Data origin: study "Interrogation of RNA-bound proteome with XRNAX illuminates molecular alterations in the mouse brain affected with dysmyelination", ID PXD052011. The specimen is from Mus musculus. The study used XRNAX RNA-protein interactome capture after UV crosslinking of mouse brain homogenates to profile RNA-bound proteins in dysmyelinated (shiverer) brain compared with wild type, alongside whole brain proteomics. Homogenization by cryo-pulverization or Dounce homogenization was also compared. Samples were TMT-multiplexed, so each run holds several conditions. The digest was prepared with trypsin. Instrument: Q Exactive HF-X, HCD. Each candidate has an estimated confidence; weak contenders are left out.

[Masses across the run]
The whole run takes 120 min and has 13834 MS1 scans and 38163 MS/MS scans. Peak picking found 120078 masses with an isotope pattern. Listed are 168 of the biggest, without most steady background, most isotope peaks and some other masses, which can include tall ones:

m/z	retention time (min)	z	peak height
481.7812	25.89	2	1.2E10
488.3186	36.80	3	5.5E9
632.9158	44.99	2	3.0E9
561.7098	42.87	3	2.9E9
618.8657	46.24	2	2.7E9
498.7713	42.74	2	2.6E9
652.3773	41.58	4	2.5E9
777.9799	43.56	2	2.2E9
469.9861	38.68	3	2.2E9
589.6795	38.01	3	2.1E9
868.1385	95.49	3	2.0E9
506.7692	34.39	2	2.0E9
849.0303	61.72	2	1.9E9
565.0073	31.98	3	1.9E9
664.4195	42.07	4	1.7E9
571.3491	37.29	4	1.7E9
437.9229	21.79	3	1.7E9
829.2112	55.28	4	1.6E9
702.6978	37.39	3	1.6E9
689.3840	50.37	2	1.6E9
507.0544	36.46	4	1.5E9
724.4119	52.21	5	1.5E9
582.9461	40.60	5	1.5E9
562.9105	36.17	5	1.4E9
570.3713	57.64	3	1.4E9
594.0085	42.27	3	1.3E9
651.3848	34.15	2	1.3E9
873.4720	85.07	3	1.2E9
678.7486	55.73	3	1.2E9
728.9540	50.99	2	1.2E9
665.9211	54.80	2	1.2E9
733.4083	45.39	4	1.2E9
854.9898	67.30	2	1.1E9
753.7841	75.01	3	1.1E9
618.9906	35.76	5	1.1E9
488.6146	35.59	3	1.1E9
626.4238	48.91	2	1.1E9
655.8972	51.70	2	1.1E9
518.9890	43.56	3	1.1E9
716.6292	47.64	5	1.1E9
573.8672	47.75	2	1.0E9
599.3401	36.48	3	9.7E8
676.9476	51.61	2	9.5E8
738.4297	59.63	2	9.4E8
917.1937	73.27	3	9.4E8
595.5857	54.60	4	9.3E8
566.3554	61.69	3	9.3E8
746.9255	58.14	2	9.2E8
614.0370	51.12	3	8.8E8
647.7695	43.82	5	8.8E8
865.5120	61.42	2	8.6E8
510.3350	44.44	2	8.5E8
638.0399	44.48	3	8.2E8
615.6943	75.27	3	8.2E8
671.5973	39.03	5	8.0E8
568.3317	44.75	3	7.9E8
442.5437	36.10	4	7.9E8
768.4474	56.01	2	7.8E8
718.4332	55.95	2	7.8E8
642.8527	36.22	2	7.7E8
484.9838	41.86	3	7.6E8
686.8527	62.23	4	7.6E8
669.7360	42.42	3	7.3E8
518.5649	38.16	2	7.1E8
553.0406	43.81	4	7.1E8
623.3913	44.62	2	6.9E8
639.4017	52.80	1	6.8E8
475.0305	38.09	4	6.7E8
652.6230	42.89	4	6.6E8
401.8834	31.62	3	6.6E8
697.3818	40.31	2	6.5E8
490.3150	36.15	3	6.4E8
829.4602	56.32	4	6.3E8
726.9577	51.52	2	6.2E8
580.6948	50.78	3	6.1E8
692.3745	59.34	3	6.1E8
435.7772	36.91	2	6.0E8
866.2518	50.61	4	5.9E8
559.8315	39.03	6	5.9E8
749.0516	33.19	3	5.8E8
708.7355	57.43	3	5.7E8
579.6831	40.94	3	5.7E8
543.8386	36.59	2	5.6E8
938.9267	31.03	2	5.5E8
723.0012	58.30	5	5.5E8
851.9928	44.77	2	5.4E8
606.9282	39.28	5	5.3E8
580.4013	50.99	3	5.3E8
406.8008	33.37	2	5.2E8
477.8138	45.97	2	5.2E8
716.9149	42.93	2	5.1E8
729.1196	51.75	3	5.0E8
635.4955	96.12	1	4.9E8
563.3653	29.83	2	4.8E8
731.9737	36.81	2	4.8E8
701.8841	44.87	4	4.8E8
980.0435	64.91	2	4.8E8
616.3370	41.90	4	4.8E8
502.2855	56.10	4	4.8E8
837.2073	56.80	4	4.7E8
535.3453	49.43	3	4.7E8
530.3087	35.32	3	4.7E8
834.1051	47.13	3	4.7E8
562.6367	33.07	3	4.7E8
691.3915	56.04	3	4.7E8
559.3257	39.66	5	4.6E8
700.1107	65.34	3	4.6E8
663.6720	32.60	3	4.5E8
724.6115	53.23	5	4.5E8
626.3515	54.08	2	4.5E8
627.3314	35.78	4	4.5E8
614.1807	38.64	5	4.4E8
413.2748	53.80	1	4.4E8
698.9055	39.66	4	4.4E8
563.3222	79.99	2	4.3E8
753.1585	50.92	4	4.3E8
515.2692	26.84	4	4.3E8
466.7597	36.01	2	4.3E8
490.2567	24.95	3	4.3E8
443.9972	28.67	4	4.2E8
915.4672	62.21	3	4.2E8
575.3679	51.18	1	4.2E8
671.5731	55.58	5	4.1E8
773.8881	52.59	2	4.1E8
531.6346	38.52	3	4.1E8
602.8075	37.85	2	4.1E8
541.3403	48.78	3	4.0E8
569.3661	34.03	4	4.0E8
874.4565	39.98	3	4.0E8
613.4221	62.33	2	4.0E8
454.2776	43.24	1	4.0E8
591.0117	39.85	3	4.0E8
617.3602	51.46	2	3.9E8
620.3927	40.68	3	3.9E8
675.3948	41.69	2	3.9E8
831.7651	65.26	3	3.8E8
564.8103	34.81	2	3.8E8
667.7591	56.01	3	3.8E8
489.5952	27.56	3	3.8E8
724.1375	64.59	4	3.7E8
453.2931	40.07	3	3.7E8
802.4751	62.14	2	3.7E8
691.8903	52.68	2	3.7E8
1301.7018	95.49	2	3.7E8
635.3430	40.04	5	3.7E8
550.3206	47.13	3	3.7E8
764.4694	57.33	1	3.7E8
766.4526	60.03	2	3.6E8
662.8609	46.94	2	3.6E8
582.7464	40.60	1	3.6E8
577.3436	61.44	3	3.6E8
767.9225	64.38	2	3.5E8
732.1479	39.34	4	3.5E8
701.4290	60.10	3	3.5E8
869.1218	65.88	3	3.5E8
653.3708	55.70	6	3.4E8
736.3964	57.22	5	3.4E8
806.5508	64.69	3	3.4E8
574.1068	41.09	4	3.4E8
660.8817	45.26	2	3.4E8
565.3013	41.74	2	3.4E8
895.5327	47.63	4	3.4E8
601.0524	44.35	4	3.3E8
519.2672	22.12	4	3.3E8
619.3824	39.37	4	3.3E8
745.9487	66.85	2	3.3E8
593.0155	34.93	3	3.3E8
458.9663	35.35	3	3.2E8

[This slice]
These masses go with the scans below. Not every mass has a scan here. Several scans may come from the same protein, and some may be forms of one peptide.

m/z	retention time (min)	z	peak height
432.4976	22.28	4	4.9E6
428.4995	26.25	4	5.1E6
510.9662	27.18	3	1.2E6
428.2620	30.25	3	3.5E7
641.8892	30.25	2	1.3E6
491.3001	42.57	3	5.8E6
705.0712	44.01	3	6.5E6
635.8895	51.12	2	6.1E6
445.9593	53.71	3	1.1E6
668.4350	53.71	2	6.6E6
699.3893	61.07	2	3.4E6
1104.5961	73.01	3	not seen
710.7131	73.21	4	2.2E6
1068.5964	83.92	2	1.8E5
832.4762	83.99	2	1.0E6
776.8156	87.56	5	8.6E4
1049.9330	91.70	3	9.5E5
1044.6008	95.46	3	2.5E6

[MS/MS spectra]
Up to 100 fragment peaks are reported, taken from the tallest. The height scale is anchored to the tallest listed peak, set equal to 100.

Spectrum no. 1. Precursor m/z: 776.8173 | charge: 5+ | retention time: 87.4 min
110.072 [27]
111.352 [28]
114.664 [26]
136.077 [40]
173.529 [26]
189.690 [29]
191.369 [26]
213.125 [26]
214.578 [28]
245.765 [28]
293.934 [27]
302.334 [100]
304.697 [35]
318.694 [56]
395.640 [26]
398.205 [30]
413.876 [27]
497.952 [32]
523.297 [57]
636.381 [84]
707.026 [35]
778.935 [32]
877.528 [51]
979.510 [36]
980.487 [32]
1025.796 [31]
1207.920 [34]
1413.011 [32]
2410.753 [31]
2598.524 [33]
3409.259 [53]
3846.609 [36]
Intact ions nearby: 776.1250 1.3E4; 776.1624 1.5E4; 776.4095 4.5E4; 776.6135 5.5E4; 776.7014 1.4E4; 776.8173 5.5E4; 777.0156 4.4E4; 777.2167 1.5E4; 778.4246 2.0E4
Best match: (+304.21)-M(+15.99)ALLQMATVEEAIQALIDLHNYNLGENHHLR at M+2
Assignment confidence: tentative, 55%
Source protein: Polypyrimidine tract-binding protein 2 (Ptbp2, Q91Z31), if the peptide is right
Peak assignments: imm. H (110.072), imm. Y (136.077), b2 (523.297), b3 (636.381), b5 (877.528), y16++ (979.510)

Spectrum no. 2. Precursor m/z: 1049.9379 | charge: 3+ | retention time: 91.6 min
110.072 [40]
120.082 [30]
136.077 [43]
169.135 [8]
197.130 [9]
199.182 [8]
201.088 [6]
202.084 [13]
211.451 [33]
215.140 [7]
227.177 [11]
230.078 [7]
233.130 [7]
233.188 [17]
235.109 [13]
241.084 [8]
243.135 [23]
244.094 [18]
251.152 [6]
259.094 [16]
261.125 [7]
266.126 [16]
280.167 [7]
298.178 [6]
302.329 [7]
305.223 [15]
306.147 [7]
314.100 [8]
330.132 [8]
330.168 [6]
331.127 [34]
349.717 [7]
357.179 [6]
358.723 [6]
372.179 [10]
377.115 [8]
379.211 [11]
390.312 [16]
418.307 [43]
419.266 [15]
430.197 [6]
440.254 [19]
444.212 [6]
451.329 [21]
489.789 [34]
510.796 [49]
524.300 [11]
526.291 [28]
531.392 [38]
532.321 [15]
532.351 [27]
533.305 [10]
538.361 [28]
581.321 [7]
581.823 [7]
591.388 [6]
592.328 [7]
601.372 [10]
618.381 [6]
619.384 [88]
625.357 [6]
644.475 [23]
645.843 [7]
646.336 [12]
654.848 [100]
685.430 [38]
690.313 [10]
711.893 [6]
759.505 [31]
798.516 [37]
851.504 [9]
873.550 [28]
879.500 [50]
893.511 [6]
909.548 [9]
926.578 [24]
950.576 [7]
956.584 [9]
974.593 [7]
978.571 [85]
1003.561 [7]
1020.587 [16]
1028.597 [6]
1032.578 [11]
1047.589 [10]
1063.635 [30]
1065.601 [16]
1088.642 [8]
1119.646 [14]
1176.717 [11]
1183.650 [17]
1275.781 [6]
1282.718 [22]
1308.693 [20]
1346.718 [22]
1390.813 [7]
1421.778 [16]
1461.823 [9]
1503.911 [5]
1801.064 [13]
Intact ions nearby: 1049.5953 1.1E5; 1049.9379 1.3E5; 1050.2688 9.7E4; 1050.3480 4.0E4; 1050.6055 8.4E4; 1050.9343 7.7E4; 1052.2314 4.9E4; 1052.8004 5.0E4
Best match: (+304.21)-IIIDNM(+15.99)YYPVTLDVLHQIFSK(+304.21) at M+1
Assignment confidence: confident, 99%
Source protein: Polypyrimidine tract-binding protein 2 (Ptbp2, Q91Z31)
Peak assignments: imm. H (110.072), imm. F (120.082), imm. Y (136.077), int. PVT-H2O (280.167), int. PVT (298.178), int. TLD (330.168), int. DNM(+15.99) (377.115), a1 (390.312), b1 (418.307), y1 (451.329), int. PVTLD (526.291), b2 (531.392), y6++ (532.321), y2 (538.361), b3 (644.475), y3 (685.430), b4 (759.505), y4 (798.516), b5 (873.550), y5-NH3 (909.548), y5 (926.578), b6-CH4SO (956.584), b6-NH3 (1003.561), b6 (1020.587), y6 (1063.635), b7-CH4SO (1119.646), y7 (1176.717), b7 (1183.650), y8 (1275.781), b8-CH4SO (1282.718), y19++ (1308.693), b8 (1346.718), y9 (1390.813), y10 (1503.911), y13 (1801.064)

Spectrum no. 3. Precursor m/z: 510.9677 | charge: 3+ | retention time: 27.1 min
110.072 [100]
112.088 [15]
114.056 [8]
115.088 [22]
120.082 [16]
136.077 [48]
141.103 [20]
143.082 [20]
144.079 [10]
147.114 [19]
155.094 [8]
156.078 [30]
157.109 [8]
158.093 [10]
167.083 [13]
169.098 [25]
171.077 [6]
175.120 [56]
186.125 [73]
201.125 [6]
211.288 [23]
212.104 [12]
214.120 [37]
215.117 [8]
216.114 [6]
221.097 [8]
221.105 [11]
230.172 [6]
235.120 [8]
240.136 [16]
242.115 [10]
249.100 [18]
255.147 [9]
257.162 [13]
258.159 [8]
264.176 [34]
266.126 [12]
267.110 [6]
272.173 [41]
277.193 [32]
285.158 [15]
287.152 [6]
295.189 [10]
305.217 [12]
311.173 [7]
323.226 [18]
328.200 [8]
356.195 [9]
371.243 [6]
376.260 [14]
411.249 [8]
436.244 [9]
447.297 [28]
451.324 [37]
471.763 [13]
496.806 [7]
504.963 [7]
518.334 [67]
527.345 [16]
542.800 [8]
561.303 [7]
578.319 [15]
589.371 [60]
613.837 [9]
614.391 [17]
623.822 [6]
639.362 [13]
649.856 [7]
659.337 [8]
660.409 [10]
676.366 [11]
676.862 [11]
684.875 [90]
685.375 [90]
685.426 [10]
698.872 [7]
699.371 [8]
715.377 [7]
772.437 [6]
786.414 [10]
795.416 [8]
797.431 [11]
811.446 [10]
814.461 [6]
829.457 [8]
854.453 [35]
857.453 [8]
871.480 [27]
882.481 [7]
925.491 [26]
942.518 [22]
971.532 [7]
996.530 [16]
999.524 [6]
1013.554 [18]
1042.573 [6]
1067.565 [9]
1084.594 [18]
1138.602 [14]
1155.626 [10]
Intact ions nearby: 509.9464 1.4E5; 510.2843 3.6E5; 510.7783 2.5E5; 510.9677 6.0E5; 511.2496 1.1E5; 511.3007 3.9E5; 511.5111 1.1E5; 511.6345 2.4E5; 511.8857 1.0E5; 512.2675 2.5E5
Best match: (+304.21)-AAAAAGGTEVRPR
Assignment confidence: confident, 99%
Source protein: Adenylate cyclase type 5 (Adcy5, P84309)
Peak assignments: imm. R-NH3 (112.088), y1-H2O (157.109), y1-NH3 (158.093), y1 (175.120), int. AAA (214.120), y2-NH3 (255.147), y4++ (264.176), y2 (272.173), int. AAAA (285.158), whole tag (305.217), y3-NH3 (411.249), y8++ (436.244), b2 (447.297), y9++ (471.763), precursor-H2O+++ (504.963), b3 (518.334), y4 (527.345), y11++ (542.800), y12++ (578.319), b4 (589.371), y5-NH3 (639.362), b5 (660.409), y7-NH3 (797.431), y7 (814.461), y8-NH3 (854.453), y8 (871.480), y9-NH3 (925.491), y9 (942.518), y10-NH3 (996.530), y10 (1013.554), y11-NH3 (1067.565), y11 (1084.594), y12-NH3 (1138.602), y12 (1155.626)

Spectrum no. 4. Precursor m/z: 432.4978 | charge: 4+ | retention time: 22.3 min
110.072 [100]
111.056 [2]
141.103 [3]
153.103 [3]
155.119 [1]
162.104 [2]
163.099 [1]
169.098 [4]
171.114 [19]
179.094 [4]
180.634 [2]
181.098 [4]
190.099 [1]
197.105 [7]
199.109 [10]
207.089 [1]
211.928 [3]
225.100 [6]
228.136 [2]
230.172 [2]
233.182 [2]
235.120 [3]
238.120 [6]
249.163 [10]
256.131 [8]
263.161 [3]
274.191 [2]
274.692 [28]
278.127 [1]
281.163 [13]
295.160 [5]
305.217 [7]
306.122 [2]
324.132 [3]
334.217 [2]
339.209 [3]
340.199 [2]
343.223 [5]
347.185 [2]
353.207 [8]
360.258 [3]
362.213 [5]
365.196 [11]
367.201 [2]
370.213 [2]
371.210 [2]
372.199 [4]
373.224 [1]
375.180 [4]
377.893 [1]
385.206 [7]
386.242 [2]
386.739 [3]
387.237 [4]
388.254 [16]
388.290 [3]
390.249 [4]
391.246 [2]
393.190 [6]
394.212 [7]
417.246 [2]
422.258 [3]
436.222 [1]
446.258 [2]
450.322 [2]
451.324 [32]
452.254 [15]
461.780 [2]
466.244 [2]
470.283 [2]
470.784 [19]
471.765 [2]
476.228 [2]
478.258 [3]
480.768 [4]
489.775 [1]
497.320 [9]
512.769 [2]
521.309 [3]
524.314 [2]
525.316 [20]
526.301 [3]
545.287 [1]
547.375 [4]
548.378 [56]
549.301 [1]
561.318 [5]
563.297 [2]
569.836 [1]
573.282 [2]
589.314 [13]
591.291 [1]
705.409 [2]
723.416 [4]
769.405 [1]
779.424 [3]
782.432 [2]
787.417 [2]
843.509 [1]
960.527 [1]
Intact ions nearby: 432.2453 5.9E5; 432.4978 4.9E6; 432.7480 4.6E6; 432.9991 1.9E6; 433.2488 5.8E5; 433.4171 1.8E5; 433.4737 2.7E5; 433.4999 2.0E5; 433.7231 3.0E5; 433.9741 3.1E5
Best match: (+304.21)-M(+15.99)HPTPASHPK(+304.21)
Assignment confidence: confident, 99%
Source protein: Synergin gamma (Synrg, Q5SV85)
Peak assignments: imm. H (110.072), int. PA-CO (141.103), int. PA (169.098), int. PT-CO (171.114), int. PT-H2O (181.098), int. SH-CO (197.105), int. PT (199.109), int. SH-H2O (207.089), int. SH (225.100), int. HP (235.120), int. PAS-H2O (238.120), int. PAS (256.131), y2++ (274.692), b2++ (295.160), whole tag (305.217), y3++ (343.223), int. PTPA (367.201), b4-H2O++ (385.206), y4++ (386.739), int. PASH (393.190), b4++ (394.212), y5++ (422.258), y1 (451.324), b1 (452.254), y6-H2O++ (461.780), y6++ (470.784), b6++ (478.258), b7-H2O++ (512.769), y7++ (521.309), b2-CH4SO (525.316), y2 (548.378), a2 (561.318), y8++ (569.836), b2 (589.314), int. PTPASH (591.291), b4-CH4SO (723.416), b4-H2O (769.405), b4 (787.417), y5 (843.509)

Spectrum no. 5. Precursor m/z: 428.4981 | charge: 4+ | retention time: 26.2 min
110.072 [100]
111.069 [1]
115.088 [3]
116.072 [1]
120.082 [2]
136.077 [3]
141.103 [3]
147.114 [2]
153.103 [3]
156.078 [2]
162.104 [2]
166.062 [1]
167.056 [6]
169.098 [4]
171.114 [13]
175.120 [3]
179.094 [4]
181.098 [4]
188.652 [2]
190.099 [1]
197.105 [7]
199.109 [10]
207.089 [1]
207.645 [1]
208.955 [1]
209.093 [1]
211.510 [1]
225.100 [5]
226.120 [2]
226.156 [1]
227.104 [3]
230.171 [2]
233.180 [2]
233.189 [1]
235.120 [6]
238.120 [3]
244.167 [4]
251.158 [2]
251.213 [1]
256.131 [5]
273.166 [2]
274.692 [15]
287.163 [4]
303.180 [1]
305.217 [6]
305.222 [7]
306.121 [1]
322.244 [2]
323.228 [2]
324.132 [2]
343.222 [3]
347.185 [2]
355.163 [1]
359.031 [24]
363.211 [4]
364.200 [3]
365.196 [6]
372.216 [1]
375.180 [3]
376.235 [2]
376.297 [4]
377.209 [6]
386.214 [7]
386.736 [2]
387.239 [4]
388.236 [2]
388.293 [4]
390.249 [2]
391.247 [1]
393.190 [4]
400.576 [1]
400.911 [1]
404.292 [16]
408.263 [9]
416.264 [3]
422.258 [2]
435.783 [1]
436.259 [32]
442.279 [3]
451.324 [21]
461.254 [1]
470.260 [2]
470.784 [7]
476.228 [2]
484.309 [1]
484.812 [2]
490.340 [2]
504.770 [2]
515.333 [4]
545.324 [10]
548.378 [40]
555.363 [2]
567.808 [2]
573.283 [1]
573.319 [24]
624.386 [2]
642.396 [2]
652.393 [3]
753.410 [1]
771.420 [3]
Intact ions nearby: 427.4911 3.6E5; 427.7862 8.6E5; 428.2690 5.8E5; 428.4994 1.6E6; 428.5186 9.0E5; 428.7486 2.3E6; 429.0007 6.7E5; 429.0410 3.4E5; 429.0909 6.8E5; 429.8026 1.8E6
Against scan 4, the neutral mass is about 16.00 Da lighter. Shared peaks include that scan's y1, y2, y2++, y3++, y4++, y5++ and y6++. Moved by the same mass, divided by the ion's charge: that scan's b1 to 436.259, b2 to 573.319, b2++ to 287.163, b4 to 771.420, b4++ to 386.214.
Best match: (+304.21)-MHPTPASHPK(+304.21)
Assignment confidence: confident, 99%
Source protein: Synergin gamma (Synrg, Q5SV85)
Peak assignments: imm. H (110.072), int. PA-CO (141.103), int. PA (169.098), int. PT-CO (171.114), int. PT-H2O (181.098), int. SH-CO (197.105), int. PT (199.109), int. SH-H2O (207.089), int. SH (225.100), int. HP (235.120), int. PAS-H2O (238.120), int. PAS (256.131), y2++ (274.692), b2++ (287.163), whole tag (305.217), y3++ (343.222), b4-H2O++ (377.209), b4++ (386.214), y4++ (386.736), int. PASH (393.190), a1 (408.263), y5++ (422.258), b1 (436.259), y1 (451.324), b6-H2O++ (461.254), b6++ (470.260), y6++ (470.784), b7-H2O++ (504.770), a2 (545.324), y2 (548.378), b2 (573.319), b4-H2O (753.410), b4 (771.420)
Likely interfering peptide: (+304.21)-HLSHPEPEQQHVIQR, charge 5, m/z 428.64; its peaks: y1 (175.120), y2 (303.180), y3 (416.264), y4 (515.333), b2 (555.363), b3 (642.396), y5 (652.393)

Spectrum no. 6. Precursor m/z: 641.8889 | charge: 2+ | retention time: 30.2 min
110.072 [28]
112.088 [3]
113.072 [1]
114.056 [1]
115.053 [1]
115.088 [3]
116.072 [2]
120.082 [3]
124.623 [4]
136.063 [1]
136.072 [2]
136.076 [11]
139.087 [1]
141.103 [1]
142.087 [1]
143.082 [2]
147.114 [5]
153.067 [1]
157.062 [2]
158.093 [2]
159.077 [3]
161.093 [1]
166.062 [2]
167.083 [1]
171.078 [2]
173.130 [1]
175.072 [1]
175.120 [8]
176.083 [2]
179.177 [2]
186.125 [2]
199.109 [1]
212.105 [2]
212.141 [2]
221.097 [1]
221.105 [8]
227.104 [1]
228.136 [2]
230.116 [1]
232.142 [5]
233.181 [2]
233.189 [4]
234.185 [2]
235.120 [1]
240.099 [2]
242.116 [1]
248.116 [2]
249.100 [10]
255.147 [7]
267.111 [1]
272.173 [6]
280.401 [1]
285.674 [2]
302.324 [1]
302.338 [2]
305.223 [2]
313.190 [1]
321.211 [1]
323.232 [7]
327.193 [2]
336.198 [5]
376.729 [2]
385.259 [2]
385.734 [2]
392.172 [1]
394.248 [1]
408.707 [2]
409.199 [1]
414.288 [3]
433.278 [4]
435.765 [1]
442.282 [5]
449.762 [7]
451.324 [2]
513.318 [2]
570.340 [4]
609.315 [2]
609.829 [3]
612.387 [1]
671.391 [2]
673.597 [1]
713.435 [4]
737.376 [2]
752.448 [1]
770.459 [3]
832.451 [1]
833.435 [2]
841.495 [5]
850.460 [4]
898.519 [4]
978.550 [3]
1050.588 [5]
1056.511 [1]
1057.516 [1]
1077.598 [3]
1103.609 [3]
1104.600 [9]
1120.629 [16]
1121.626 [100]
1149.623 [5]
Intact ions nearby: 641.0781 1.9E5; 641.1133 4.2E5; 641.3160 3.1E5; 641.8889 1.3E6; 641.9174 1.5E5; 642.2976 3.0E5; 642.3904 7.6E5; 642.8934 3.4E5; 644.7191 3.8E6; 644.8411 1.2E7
Best match: (+304.21)-HQTVQLPR
Assignment confidence: confident, 99%
Source protein: Polypyrimidine tract-binding protein 2 (Ptbp2, Q91Z31)
Peak assignments: imm. H (110.072), imm. R-NH3 (112.088), y1-NH3 (158.093), y1 (175.120), y2-NH3 (255.147), y2 (272.173), b4-H2O++ (376.729), y3 (385.259), b4++ (385.734), a1 (414.288), b1 (442.282), b5++ (449.762), y4 (513.318), b2 (570.340), y5 (612.387), b3 (671.391), y6 (713.435), b4-H2O (752.448), b4 (770.459), y7 (841.495), b5 (898.519)

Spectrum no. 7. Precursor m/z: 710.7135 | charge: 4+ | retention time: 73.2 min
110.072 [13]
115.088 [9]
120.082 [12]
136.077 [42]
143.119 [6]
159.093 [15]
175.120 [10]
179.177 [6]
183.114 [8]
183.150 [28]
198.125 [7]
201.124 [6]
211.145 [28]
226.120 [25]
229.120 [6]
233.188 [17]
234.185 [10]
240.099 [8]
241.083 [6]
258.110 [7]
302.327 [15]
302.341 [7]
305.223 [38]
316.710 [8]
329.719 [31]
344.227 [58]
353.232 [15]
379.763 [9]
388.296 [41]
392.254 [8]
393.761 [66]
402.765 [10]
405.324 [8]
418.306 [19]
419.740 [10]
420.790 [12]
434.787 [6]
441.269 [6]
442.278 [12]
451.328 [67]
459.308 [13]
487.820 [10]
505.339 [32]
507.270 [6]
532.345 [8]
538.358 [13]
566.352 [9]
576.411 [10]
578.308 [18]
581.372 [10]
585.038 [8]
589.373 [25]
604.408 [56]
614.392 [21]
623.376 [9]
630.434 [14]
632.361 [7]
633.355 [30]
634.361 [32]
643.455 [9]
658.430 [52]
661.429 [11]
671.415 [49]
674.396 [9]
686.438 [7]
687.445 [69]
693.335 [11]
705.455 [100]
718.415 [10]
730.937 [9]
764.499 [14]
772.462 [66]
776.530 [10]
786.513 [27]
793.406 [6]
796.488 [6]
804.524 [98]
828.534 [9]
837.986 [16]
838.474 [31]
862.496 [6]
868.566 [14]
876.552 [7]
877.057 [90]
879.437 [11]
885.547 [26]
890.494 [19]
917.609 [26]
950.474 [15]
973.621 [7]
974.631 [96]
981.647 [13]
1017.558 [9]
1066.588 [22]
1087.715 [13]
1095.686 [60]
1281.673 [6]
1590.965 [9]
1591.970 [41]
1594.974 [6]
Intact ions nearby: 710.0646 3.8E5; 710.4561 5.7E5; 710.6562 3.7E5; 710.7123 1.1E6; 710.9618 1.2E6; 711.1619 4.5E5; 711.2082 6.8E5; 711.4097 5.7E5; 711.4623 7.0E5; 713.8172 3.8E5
Best match: (+304.21)-SLVTVLGIPQK(+304.21)PIITGYK(+304.21)
Assignment confidence: confident, 99%
Source protein: Cell adhesion molecule 3 (Cadm3, Q99N28)
Peak assignments: imm. Y (136.077), int. VT-H2O (183.114), int. IP-CO (183.150), int. PQ-CO (198.125), int. VT (201.124), int. IP (211.145), int. PQ (226.120), b1 (392.254), y1 (451.328), b2 (505.339), a3 (576.411), y10+++ (585.038), b3 (604.408), y2 (614.392), int. K(+304.21)PI (643.455), int. PQK(+304.21) (658.430), y3 (671.415), b4-H2O (687.445), b4 (705.455), y8++ (764.499), y4 (772.462), a5 (776.530), b5-H2O (786.513), b5 (804.524), y9++ (828.534), int. PQK(+304.21)PI (868.566), y10++ (877.057), y5 (885.547), b6 (917.609), b7 (974.631), int. PQK(+304.21)PII (981.647), b8 (1087.715), y7 (1095.686)

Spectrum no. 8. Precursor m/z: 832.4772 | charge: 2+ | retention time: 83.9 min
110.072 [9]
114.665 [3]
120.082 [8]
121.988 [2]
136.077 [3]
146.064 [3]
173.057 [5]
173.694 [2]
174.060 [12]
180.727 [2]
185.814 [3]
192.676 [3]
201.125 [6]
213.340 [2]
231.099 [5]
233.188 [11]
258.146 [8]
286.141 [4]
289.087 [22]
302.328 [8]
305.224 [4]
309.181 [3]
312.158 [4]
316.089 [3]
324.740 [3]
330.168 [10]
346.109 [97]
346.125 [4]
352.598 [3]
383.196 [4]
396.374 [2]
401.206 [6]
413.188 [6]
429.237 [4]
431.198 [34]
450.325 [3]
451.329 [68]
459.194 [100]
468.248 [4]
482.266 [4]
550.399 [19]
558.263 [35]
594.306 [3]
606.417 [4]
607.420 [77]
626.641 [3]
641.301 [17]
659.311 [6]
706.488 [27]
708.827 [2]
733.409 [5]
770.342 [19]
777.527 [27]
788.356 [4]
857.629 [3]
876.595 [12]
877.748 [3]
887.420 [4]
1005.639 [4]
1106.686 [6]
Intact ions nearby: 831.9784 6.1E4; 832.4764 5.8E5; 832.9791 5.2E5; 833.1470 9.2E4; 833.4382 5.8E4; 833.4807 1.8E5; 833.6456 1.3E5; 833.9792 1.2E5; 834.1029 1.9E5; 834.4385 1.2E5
Best match: (+42.01)-MDGIVTEVAVGVK(+304.21)
Assignment confidence: confident, 99%
Source protein: Polypyrimidine tract-binding protein 2 (Ptbp2, Q91Z31)
Peak assignments: a1 (146.064), int. DG (173.057), b1 (174.060), int. VT (201.125), int. TE (231.099), int. DGI (286.141), b2 (289.087), int. VTE-H2O (312.158), int. VTE (330.168), b3 (346.109), int. TEVA (401.206), int. VTEV (429.237), a4 (431.198), y1 (451.329), b4 (459.194), y2 (550.399), b5 (558.263), y3 (607.420), b6-H2O (641.301), b6 (659.311), y4 (706.488), b7-H2O (770.342), y5 (777.527), b7 (788.356), y6 (876.595), b8 (887.420), y7 (1005.639), y8 (1106.686)

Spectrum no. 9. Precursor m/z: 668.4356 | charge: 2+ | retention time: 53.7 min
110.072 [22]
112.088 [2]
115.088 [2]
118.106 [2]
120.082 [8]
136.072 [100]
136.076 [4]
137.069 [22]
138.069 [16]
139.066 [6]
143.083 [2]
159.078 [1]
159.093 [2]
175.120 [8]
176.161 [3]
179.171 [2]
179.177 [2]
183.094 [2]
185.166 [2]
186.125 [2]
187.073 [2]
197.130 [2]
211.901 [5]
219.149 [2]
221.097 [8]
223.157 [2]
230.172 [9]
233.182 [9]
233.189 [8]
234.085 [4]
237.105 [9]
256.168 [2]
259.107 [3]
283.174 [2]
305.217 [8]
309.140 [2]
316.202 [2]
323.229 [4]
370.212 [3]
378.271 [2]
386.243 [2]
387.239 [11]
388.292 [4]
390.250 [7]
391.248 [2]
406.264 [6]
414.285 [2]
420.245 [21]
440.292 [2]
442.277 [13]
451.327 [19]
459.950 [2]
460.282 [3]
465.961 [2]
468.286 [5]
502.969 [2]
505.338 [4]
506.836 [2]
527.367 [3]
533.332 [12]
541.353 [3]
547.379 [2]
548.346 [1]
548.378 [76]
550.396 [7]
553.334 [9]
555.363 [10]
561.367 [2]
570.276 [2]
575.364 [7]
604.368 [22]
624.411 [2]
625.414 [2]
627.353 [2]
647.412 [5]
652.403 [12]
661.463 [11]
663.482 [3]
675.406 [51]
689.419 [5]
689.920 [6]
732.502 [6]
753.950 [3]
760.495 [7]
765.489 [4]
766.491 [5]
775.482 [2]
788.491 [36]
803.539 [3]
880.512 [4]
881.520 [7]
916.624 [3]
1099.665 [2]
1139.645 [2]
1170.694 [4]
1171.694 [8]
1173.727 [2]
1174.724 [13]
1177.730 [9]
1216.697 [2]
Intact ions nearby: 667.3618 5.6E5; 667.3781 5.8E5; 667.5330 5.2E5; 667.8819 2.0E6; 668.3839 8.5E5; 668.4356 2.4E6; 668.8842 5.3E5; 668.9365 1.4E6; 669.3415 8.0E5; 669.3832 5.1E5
Best match: (+304.21)-DLAALPK(+304.21)
Assignment confidence: confident, 98%
Source protein: Actin-binding LIM protein 2 (Ablim2, Q8BL65) (or a close relative)
Peak assignments: int. LAA (256.168), whole tag (305.217), b1 (420.245), y1 (451.327), a2 (505.338), b2 (533.332), y2 (548.378), b3 (604.368), a4 (647.412), y3 (661.463), b4 (675.406), y4 (732.502), a5 (760.495), b5 (788.491), y5 (803.539), y6 (916.624)

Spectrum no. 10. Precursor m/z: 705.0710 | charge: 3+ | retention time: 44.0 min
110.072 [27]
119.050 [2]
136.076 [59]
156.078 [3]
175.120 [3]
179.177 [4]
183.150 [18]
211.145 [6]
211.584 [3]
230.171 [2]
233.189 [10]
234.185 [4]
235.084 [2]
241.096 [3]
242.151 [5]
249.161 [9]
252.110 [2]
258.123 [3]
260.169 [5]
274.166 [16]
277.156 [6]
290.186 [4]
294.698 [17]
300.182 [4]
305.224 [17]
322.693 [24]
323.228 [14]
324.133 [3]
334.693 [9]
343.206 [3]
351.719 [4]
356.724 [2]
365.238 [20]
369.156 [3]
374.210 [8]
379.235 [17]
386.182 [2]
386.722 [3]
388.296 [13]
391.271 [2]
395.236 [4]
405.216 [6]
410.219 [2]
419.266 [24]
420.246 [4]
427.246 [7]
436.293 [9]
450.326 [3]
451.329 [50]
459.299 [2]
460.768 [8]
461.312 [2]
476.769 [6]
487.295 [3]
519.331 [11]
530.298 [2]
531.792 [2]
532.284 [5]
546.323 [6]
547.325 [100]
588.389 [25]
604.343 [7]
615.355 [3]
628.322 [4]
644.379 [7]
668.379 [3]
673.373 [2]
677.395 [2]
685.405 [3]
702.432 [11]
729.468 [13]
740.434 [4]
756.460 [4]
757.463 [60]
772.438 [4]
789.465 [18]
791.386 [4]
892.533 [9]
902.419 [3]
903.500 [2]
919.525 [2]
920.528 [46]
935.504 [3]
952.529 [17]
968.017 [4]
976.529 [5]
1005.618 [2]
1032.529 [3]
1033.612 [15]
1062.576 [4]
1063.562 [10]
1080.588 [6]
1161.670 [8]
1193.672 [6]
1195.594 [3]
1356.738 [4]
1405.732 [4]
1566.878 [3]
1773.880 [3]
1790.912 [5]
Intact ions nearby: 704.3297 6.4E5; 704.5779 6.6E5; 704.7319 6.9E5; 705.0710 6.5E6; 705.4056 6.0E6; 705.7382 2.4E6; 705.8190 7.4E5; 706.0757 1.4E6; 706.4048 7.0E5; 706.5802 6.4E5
Best match: (+304.21)-NQPIYIQYSNHK(+304.21)
Assignment confidence: confident, 99%
Source protein: Polypyrimidine tract-binding protein 2 (Ptbp2, Q91Z31)
Peak assignments: imm. H (110.072), imm. Y (136.076), int. PI-CO (183.150), int. PI (211.145), int. IQ (242.151), int. IY-CO (249.161), int. NH (252.110), int. IY (277.156), y2++ (294.698), y3-NH3++ (343.206), y3++ (351.719), int. PIY (374.210), y4-NH3++ (386.722), a1 (391.271), y4++ (395.236), int. YIQ (405.216), b1 (419.266), y1 (451.329), y5++ (476.769), int. PIYI (487.295), a2 (519.331), b2-NH3 (530.298), y6-H2O++ (531.792), y6-NH3++ (532.284), b2 (547.325), y2 (588.389), int. PIYIQ (615.355), b3 (644.379), y3-NH3 (685.405), y3 (702.432), a4 (729.468), b4-NH3 (740.434), b4 (757.463), y4-NH3 (772.438), y4 (789.465), a5 (892.533), b5-NH3 (903.500), b5 (920.528), y5-NH3 (935.504), y5 (952.529), a6 (1005.618), b6 (1033.612), y6-H2O (1062.576), y6-NH3 (1063.562), y6 (1080.588), b7 (1161.670), y7 (1193.672), y8 (1356.738), y10 (1566.878)

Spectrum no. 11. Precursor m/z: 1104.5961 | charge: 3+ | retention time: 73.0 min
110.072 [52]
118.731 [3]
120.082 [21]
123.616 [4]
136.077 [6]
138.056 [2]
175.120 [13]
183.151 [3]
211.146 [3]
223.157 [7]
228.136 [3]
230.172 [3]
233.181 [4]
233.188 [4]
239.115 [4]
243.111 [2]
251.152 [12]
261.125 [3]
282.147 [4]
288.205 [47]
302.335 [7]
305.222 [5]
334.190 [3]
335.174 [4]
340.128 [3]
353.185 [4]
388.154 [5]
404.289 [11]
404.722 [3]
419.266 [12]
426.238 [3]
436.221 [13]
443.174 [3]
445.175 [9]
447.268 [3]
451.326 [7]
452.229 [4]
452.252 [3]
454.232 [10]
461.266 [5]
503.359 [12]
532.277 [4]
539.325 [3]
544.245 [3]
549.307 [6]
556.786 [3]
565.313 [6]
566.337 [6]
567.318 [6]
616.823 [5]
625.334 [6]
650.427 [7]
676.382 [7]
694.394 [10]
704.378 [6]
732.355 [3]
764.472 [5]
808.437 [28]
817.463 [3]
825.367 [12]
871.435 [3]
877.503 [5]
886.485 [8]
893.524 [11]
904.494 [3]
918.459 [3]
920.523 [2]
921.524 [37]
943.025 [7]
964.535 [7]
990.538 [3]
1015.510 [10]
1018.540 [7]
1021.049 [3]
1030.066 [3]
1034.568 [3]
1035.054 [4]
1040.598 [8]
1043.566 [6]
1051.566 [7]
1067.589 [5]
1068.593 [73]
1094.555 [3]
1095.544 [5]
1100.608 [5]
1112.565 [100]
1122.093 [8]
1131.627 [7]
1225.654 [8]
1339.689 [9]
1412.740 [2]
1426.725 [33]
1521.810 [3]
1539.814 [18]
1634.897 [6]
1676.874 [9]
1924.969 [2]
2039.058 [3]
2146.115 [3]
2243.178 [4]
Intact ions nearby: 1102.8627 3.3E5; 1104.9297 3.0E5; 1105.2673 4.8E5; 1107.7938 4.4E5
Best match: (+304.21)-NFQNIFPPSATLHLSNIPPSVAEEDLR at M+1
Assignment confidence: confident, 99%
Source protein: Polypyrimidine tract-binding protein 2 (Ptbp2, Q91Z31)
Peak assignments: imm. H (110.072), imm. F (120.082), y1 (175.120), int. IP-CO (183.151), int. IP (211.146), int. LH-CO (223.157), int. NI (228.136), int. QN (243.111), int. LH (251.152), int. PPS (282.147), y2 (288.205), int. PPSA (353.185), int. HLSN (452.229), int. PPSVA (452.252), int. PPSAT (454.232), y4 (532.277), b2-NH3 (549.307), y10++ (556.786), b2 (566.337), int. PPSATL (567.318), b3-H2O (676.382), b3 (694.394), y6 (732.355), b4 (808.437), b13++ (886.485), a5 (893.524), b5-NH3 (904.494), y8 (918.459), b5 (921.524), b14++ (943.025), y9 (1015.510), b16-H2O++ (1034.568), b16-NH3++ (1035.054), a6 (1040.598), b16++ (1043.566), b6-NH3 (1051.566), b6 (1068.593), y10-H2O (1094.555), y10-NH3 (1095.544), y10 (1112.565), y21++ (1122.093), y11 (1225.654), y12 (1339.689), y13 (1426.725), b11 (1521.810), y14 (1539.814), b12 (1634.897), y15 (1676.874), y20 (2146.115), y21 (2243.178)

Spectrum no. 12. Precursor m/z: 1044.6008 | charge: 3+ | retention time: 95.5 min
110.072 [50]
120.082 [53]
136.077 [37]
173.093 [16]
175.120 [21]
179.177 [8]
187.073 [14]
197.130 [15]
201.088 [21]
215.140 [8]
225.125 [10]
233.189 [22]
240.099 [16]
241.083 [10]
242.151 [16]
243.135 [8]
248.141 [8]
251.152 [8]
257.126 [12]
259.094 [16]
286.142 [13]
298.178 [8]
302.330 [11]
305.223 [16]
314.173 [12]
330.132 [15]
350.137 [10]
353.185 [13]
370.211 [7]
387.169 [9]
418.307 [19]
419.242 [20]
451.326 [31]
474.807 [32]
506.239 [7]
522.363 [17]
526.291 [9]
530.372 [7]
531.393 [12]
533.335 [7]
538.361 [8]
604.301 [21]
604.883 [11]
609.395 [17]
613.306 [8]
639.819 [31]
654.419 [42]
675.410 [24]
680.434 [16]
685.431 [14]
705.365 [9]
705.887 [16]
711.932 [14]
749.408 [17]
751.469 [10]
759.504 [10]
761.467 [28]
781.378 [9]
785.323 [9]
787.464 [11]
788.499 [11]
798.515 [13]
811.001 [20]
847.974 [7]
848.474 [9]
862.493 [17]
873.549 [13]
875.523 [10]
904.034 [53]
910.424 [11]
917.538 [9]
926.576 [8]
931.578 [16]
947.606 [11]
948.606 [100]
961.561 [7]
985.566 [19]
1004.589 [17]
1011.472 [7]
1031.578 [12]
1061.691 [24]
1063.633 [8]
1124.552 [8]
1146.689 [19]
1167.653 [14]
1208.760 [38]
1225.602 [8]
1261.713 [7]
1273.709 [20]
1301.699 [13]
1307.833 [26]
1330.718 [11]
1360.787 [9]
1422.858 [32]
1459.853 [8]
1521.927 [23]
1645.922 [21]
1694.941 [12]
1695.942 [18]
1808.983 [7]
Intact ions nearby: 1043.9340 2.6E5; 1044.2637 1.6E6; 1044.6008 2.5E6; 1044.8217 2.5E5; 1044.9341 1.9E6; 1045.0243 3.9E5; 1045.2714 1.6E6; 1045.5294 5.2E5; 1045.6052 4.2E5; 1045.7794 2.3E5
Best match: (+304.21)-IIIDNMYYPVTLDVLHQIFSK(+304.21) at M+1
Assignment confidence: confident, 99%
Source protein: Polypyrimidine tract-binding protein 2 (Ptbp2, Q91Z31)
Peak assignments: imm. H (110.072), imm. F (120.082), imm. Y (136.077), b1 (418.307), y1 (451.326), b2 (531.393), y2 (538.361), y3 (685.431), b4 (759.504), y4 (798.515), b5 (873.549), y5 (926.576), b6 (1004.589), y6 (1063.633), b7 (1167.653), b8 (1330.718)

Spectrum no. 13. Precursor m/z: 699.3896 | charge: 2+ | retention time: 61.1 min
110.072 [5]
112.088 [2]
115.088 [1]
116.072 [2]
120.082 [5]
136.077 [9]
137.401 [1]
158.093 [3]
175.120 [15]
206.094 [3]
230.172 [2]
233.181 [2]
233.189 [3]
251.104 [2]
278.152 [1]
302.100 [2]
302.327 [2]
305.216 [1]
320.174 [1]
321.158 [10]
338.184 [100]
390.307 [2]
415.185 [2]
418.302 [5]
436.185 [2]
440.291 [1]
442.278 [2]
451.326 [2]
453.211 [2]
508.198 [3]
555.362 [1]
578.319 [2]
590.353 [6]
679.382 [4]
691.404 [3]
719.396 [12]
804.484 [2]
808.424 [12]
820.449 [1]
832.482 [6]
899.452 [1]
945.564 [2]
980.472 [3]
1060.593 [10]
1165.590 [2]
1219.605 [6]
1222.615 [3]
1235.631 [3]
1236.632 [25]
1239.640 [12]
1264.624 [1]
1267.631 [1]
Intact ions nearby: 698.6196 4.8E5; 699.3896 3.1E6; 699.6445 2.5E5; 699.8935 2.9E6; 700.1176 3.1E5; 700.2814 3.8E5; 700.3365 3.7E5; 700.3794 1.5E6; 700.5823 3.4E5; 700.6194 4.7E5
Best match: (+304.21)-LGDEILDYR
Assignment confidence: confident, 99%
Source protein: Actin-binding LIM protein 2 (Ablim2, Q8BL65)
Peak assignments: imm. R-NH3 (112.088), imm. Y (136.077), y1-NH3 (158.093), y1 (175.120), int. GDE (302.100), whole tag (305.216), y2-H2O (320.174), y2-NH3 (321.158), y2 (338.184), a1 (390.307), int. GDEI (415.185), b1 (418.302), y3-NH3 (436.185), y3 (453.211), b3 (590.353), y5 (679.382), a4 (691.404), b4 (719.396), a5 (804.484), y6 (808.424), b5 (832.482), b6 (945.564), y8 (980.472), b7 (1060.593)

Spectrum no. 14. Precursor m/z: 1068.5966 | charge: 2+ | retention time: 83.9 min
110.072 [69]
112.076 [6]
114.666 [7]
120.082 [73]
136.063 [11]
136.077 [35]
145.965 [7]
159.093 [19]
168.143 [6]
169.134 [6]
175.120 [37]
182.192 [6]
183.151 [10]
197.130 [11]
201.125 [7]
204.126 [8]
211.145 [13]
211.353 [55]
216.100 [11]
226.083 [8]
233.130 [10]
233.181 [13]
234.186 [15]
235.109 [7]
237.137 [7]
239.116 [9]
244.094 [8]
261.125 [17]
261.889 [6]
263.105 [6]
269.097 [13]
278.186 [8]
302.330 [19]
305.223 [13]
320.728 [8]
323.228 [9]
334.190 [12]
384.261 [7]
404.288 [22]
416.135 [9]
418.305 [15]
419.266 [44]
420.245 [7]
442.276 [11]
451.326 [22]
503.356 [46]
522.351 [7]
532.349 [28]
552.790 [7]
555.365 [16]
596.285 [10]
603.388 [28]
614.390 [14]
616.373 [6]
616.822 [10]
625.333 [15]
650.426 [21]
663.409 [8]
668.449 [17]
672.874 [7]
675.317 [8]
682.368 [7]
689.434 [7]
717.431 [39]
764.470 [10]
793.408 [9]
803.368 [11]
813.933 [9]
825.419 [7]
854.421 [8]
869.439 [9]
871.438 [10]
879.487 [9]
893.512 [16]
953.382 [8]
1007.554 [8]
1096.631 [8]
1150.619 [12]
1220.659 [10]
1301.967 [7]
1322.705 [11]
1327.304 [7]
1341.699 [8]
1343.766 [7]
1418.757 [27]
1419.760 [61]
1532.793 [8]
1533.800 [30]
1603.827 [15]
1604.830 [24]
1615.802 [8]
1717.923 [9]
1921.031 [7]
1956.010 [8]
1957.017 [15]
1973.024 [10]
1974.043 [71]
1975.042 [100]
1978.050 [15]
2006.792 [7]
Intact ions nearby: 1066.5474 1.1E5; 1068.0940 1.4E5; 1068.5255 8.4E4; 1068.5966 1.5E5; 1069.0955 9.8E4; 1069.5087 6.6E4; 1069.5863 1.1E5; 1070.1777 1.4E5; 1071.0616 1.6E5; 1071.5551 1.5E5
Best match: (+304.21)-NIANPTAMLLSATN(+0.98)MLR
Assignment confidence: leaning, 70%
Source protein: Isocitrate dehydrogenase [NAD] subunit, mitochondrial (Idh3b, Q91VA7), if the peptide is right
Peak assignments: y1 (175.120), b1 (419.266), b2 (532.349), b3 (603.388), a4 (689.434), b4 (717.431), y7 (793.408), y10 (1150.619), y12 (1322.705), b10 (1343.766), y13 (1419.760), y14 (1533.800), y15 (1604.830), b14 (1717.923)

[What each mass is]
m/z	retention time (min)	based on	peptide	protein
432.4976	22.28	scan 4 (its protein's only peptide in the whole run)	(+304.21)-M(+15.99)HPTPASHPK(+304.21)	Synrg (rests on one peptide)
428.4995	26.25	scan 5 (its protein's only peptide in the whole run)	(+304.21)-MHPTPASHPK(+304.21)	Synrg (rests on one peptide)
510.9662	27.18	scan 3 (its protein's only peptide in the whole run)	(+304.21)-AAAAAGGTEVRPR	Adcy5 (rests on one peptide)
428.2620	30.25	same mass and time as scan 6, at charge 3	(+304.21)-HQTVQLPR	Ptbp2
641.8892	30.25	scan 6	(+304.21)-HQTVQLPR	Ptbp2
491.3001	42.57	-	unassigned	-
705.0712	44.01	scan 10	(+304.21)-NQPIYIQYSNHK(+304.21)	Ptbp2
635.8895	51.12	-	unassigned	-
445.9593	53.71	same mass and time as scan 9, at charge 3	(+304.21)-DLAALPK(+304.21)	Ablim2 (or a close relative)
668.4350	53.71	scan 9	(+304.21)-DLAALPK(+304.21)	Ablim2 (or a close relative)
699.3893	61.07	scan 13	(+304.21)-LGDEILDYR	Ablim2
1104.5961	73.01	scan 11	(+304.21)-NFQNIFPPSATLHLSNIPPSVAEEDLR at M+1	Ptbp2
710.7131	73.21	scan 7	(+304.21)-SLVTVLGIPQK(+304.21)PIITGYK(+304.21)	Cadm3
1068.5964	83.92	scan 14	(+304.21)-NIANPTAMLLSATN(+0.98)MLR (uncertain)	Idh3b, if the peptide is right
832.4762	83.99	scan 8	(+42.01)-MDGIVTEVAVGVK(+304.21)	Ptbp2
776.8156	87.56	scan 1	(+304.21)-M(+15.99)ALLQMATVEEAIQALIDLHNYNLGENHHLR at M+2 (uncertain)	Ptbp2, if the peptide is right
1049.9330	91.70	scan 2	(+304.21)-IIIDNM(+15.99)YYPVTLDVLHQIFSK(+304.21) at M+1	Ptbp2
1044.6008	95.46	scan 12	(+304.21)-IIIDNMYYPVTLDVLHQIFSK(+304.21) at M+1	Ptbp2

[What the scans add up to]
- Scans 2, 6, 8, 10, 11 and 12: 5 peptides of Polypyrimidine tract-binding protein 2 (Ptbp2, Q91Z31). These scans cover residues 1-13, 123-134, 183-203, 412-419 and 446-472 of its 531 residues. Scan 1 may belong here too.
- Scans 9 and 13: 2 peptides of Actin-binding LIM protein 2 (Ablim2, Q8BL65). These scans cover residues 303-318 of its 612 residues. 1 of the peptides could also come from a close relative.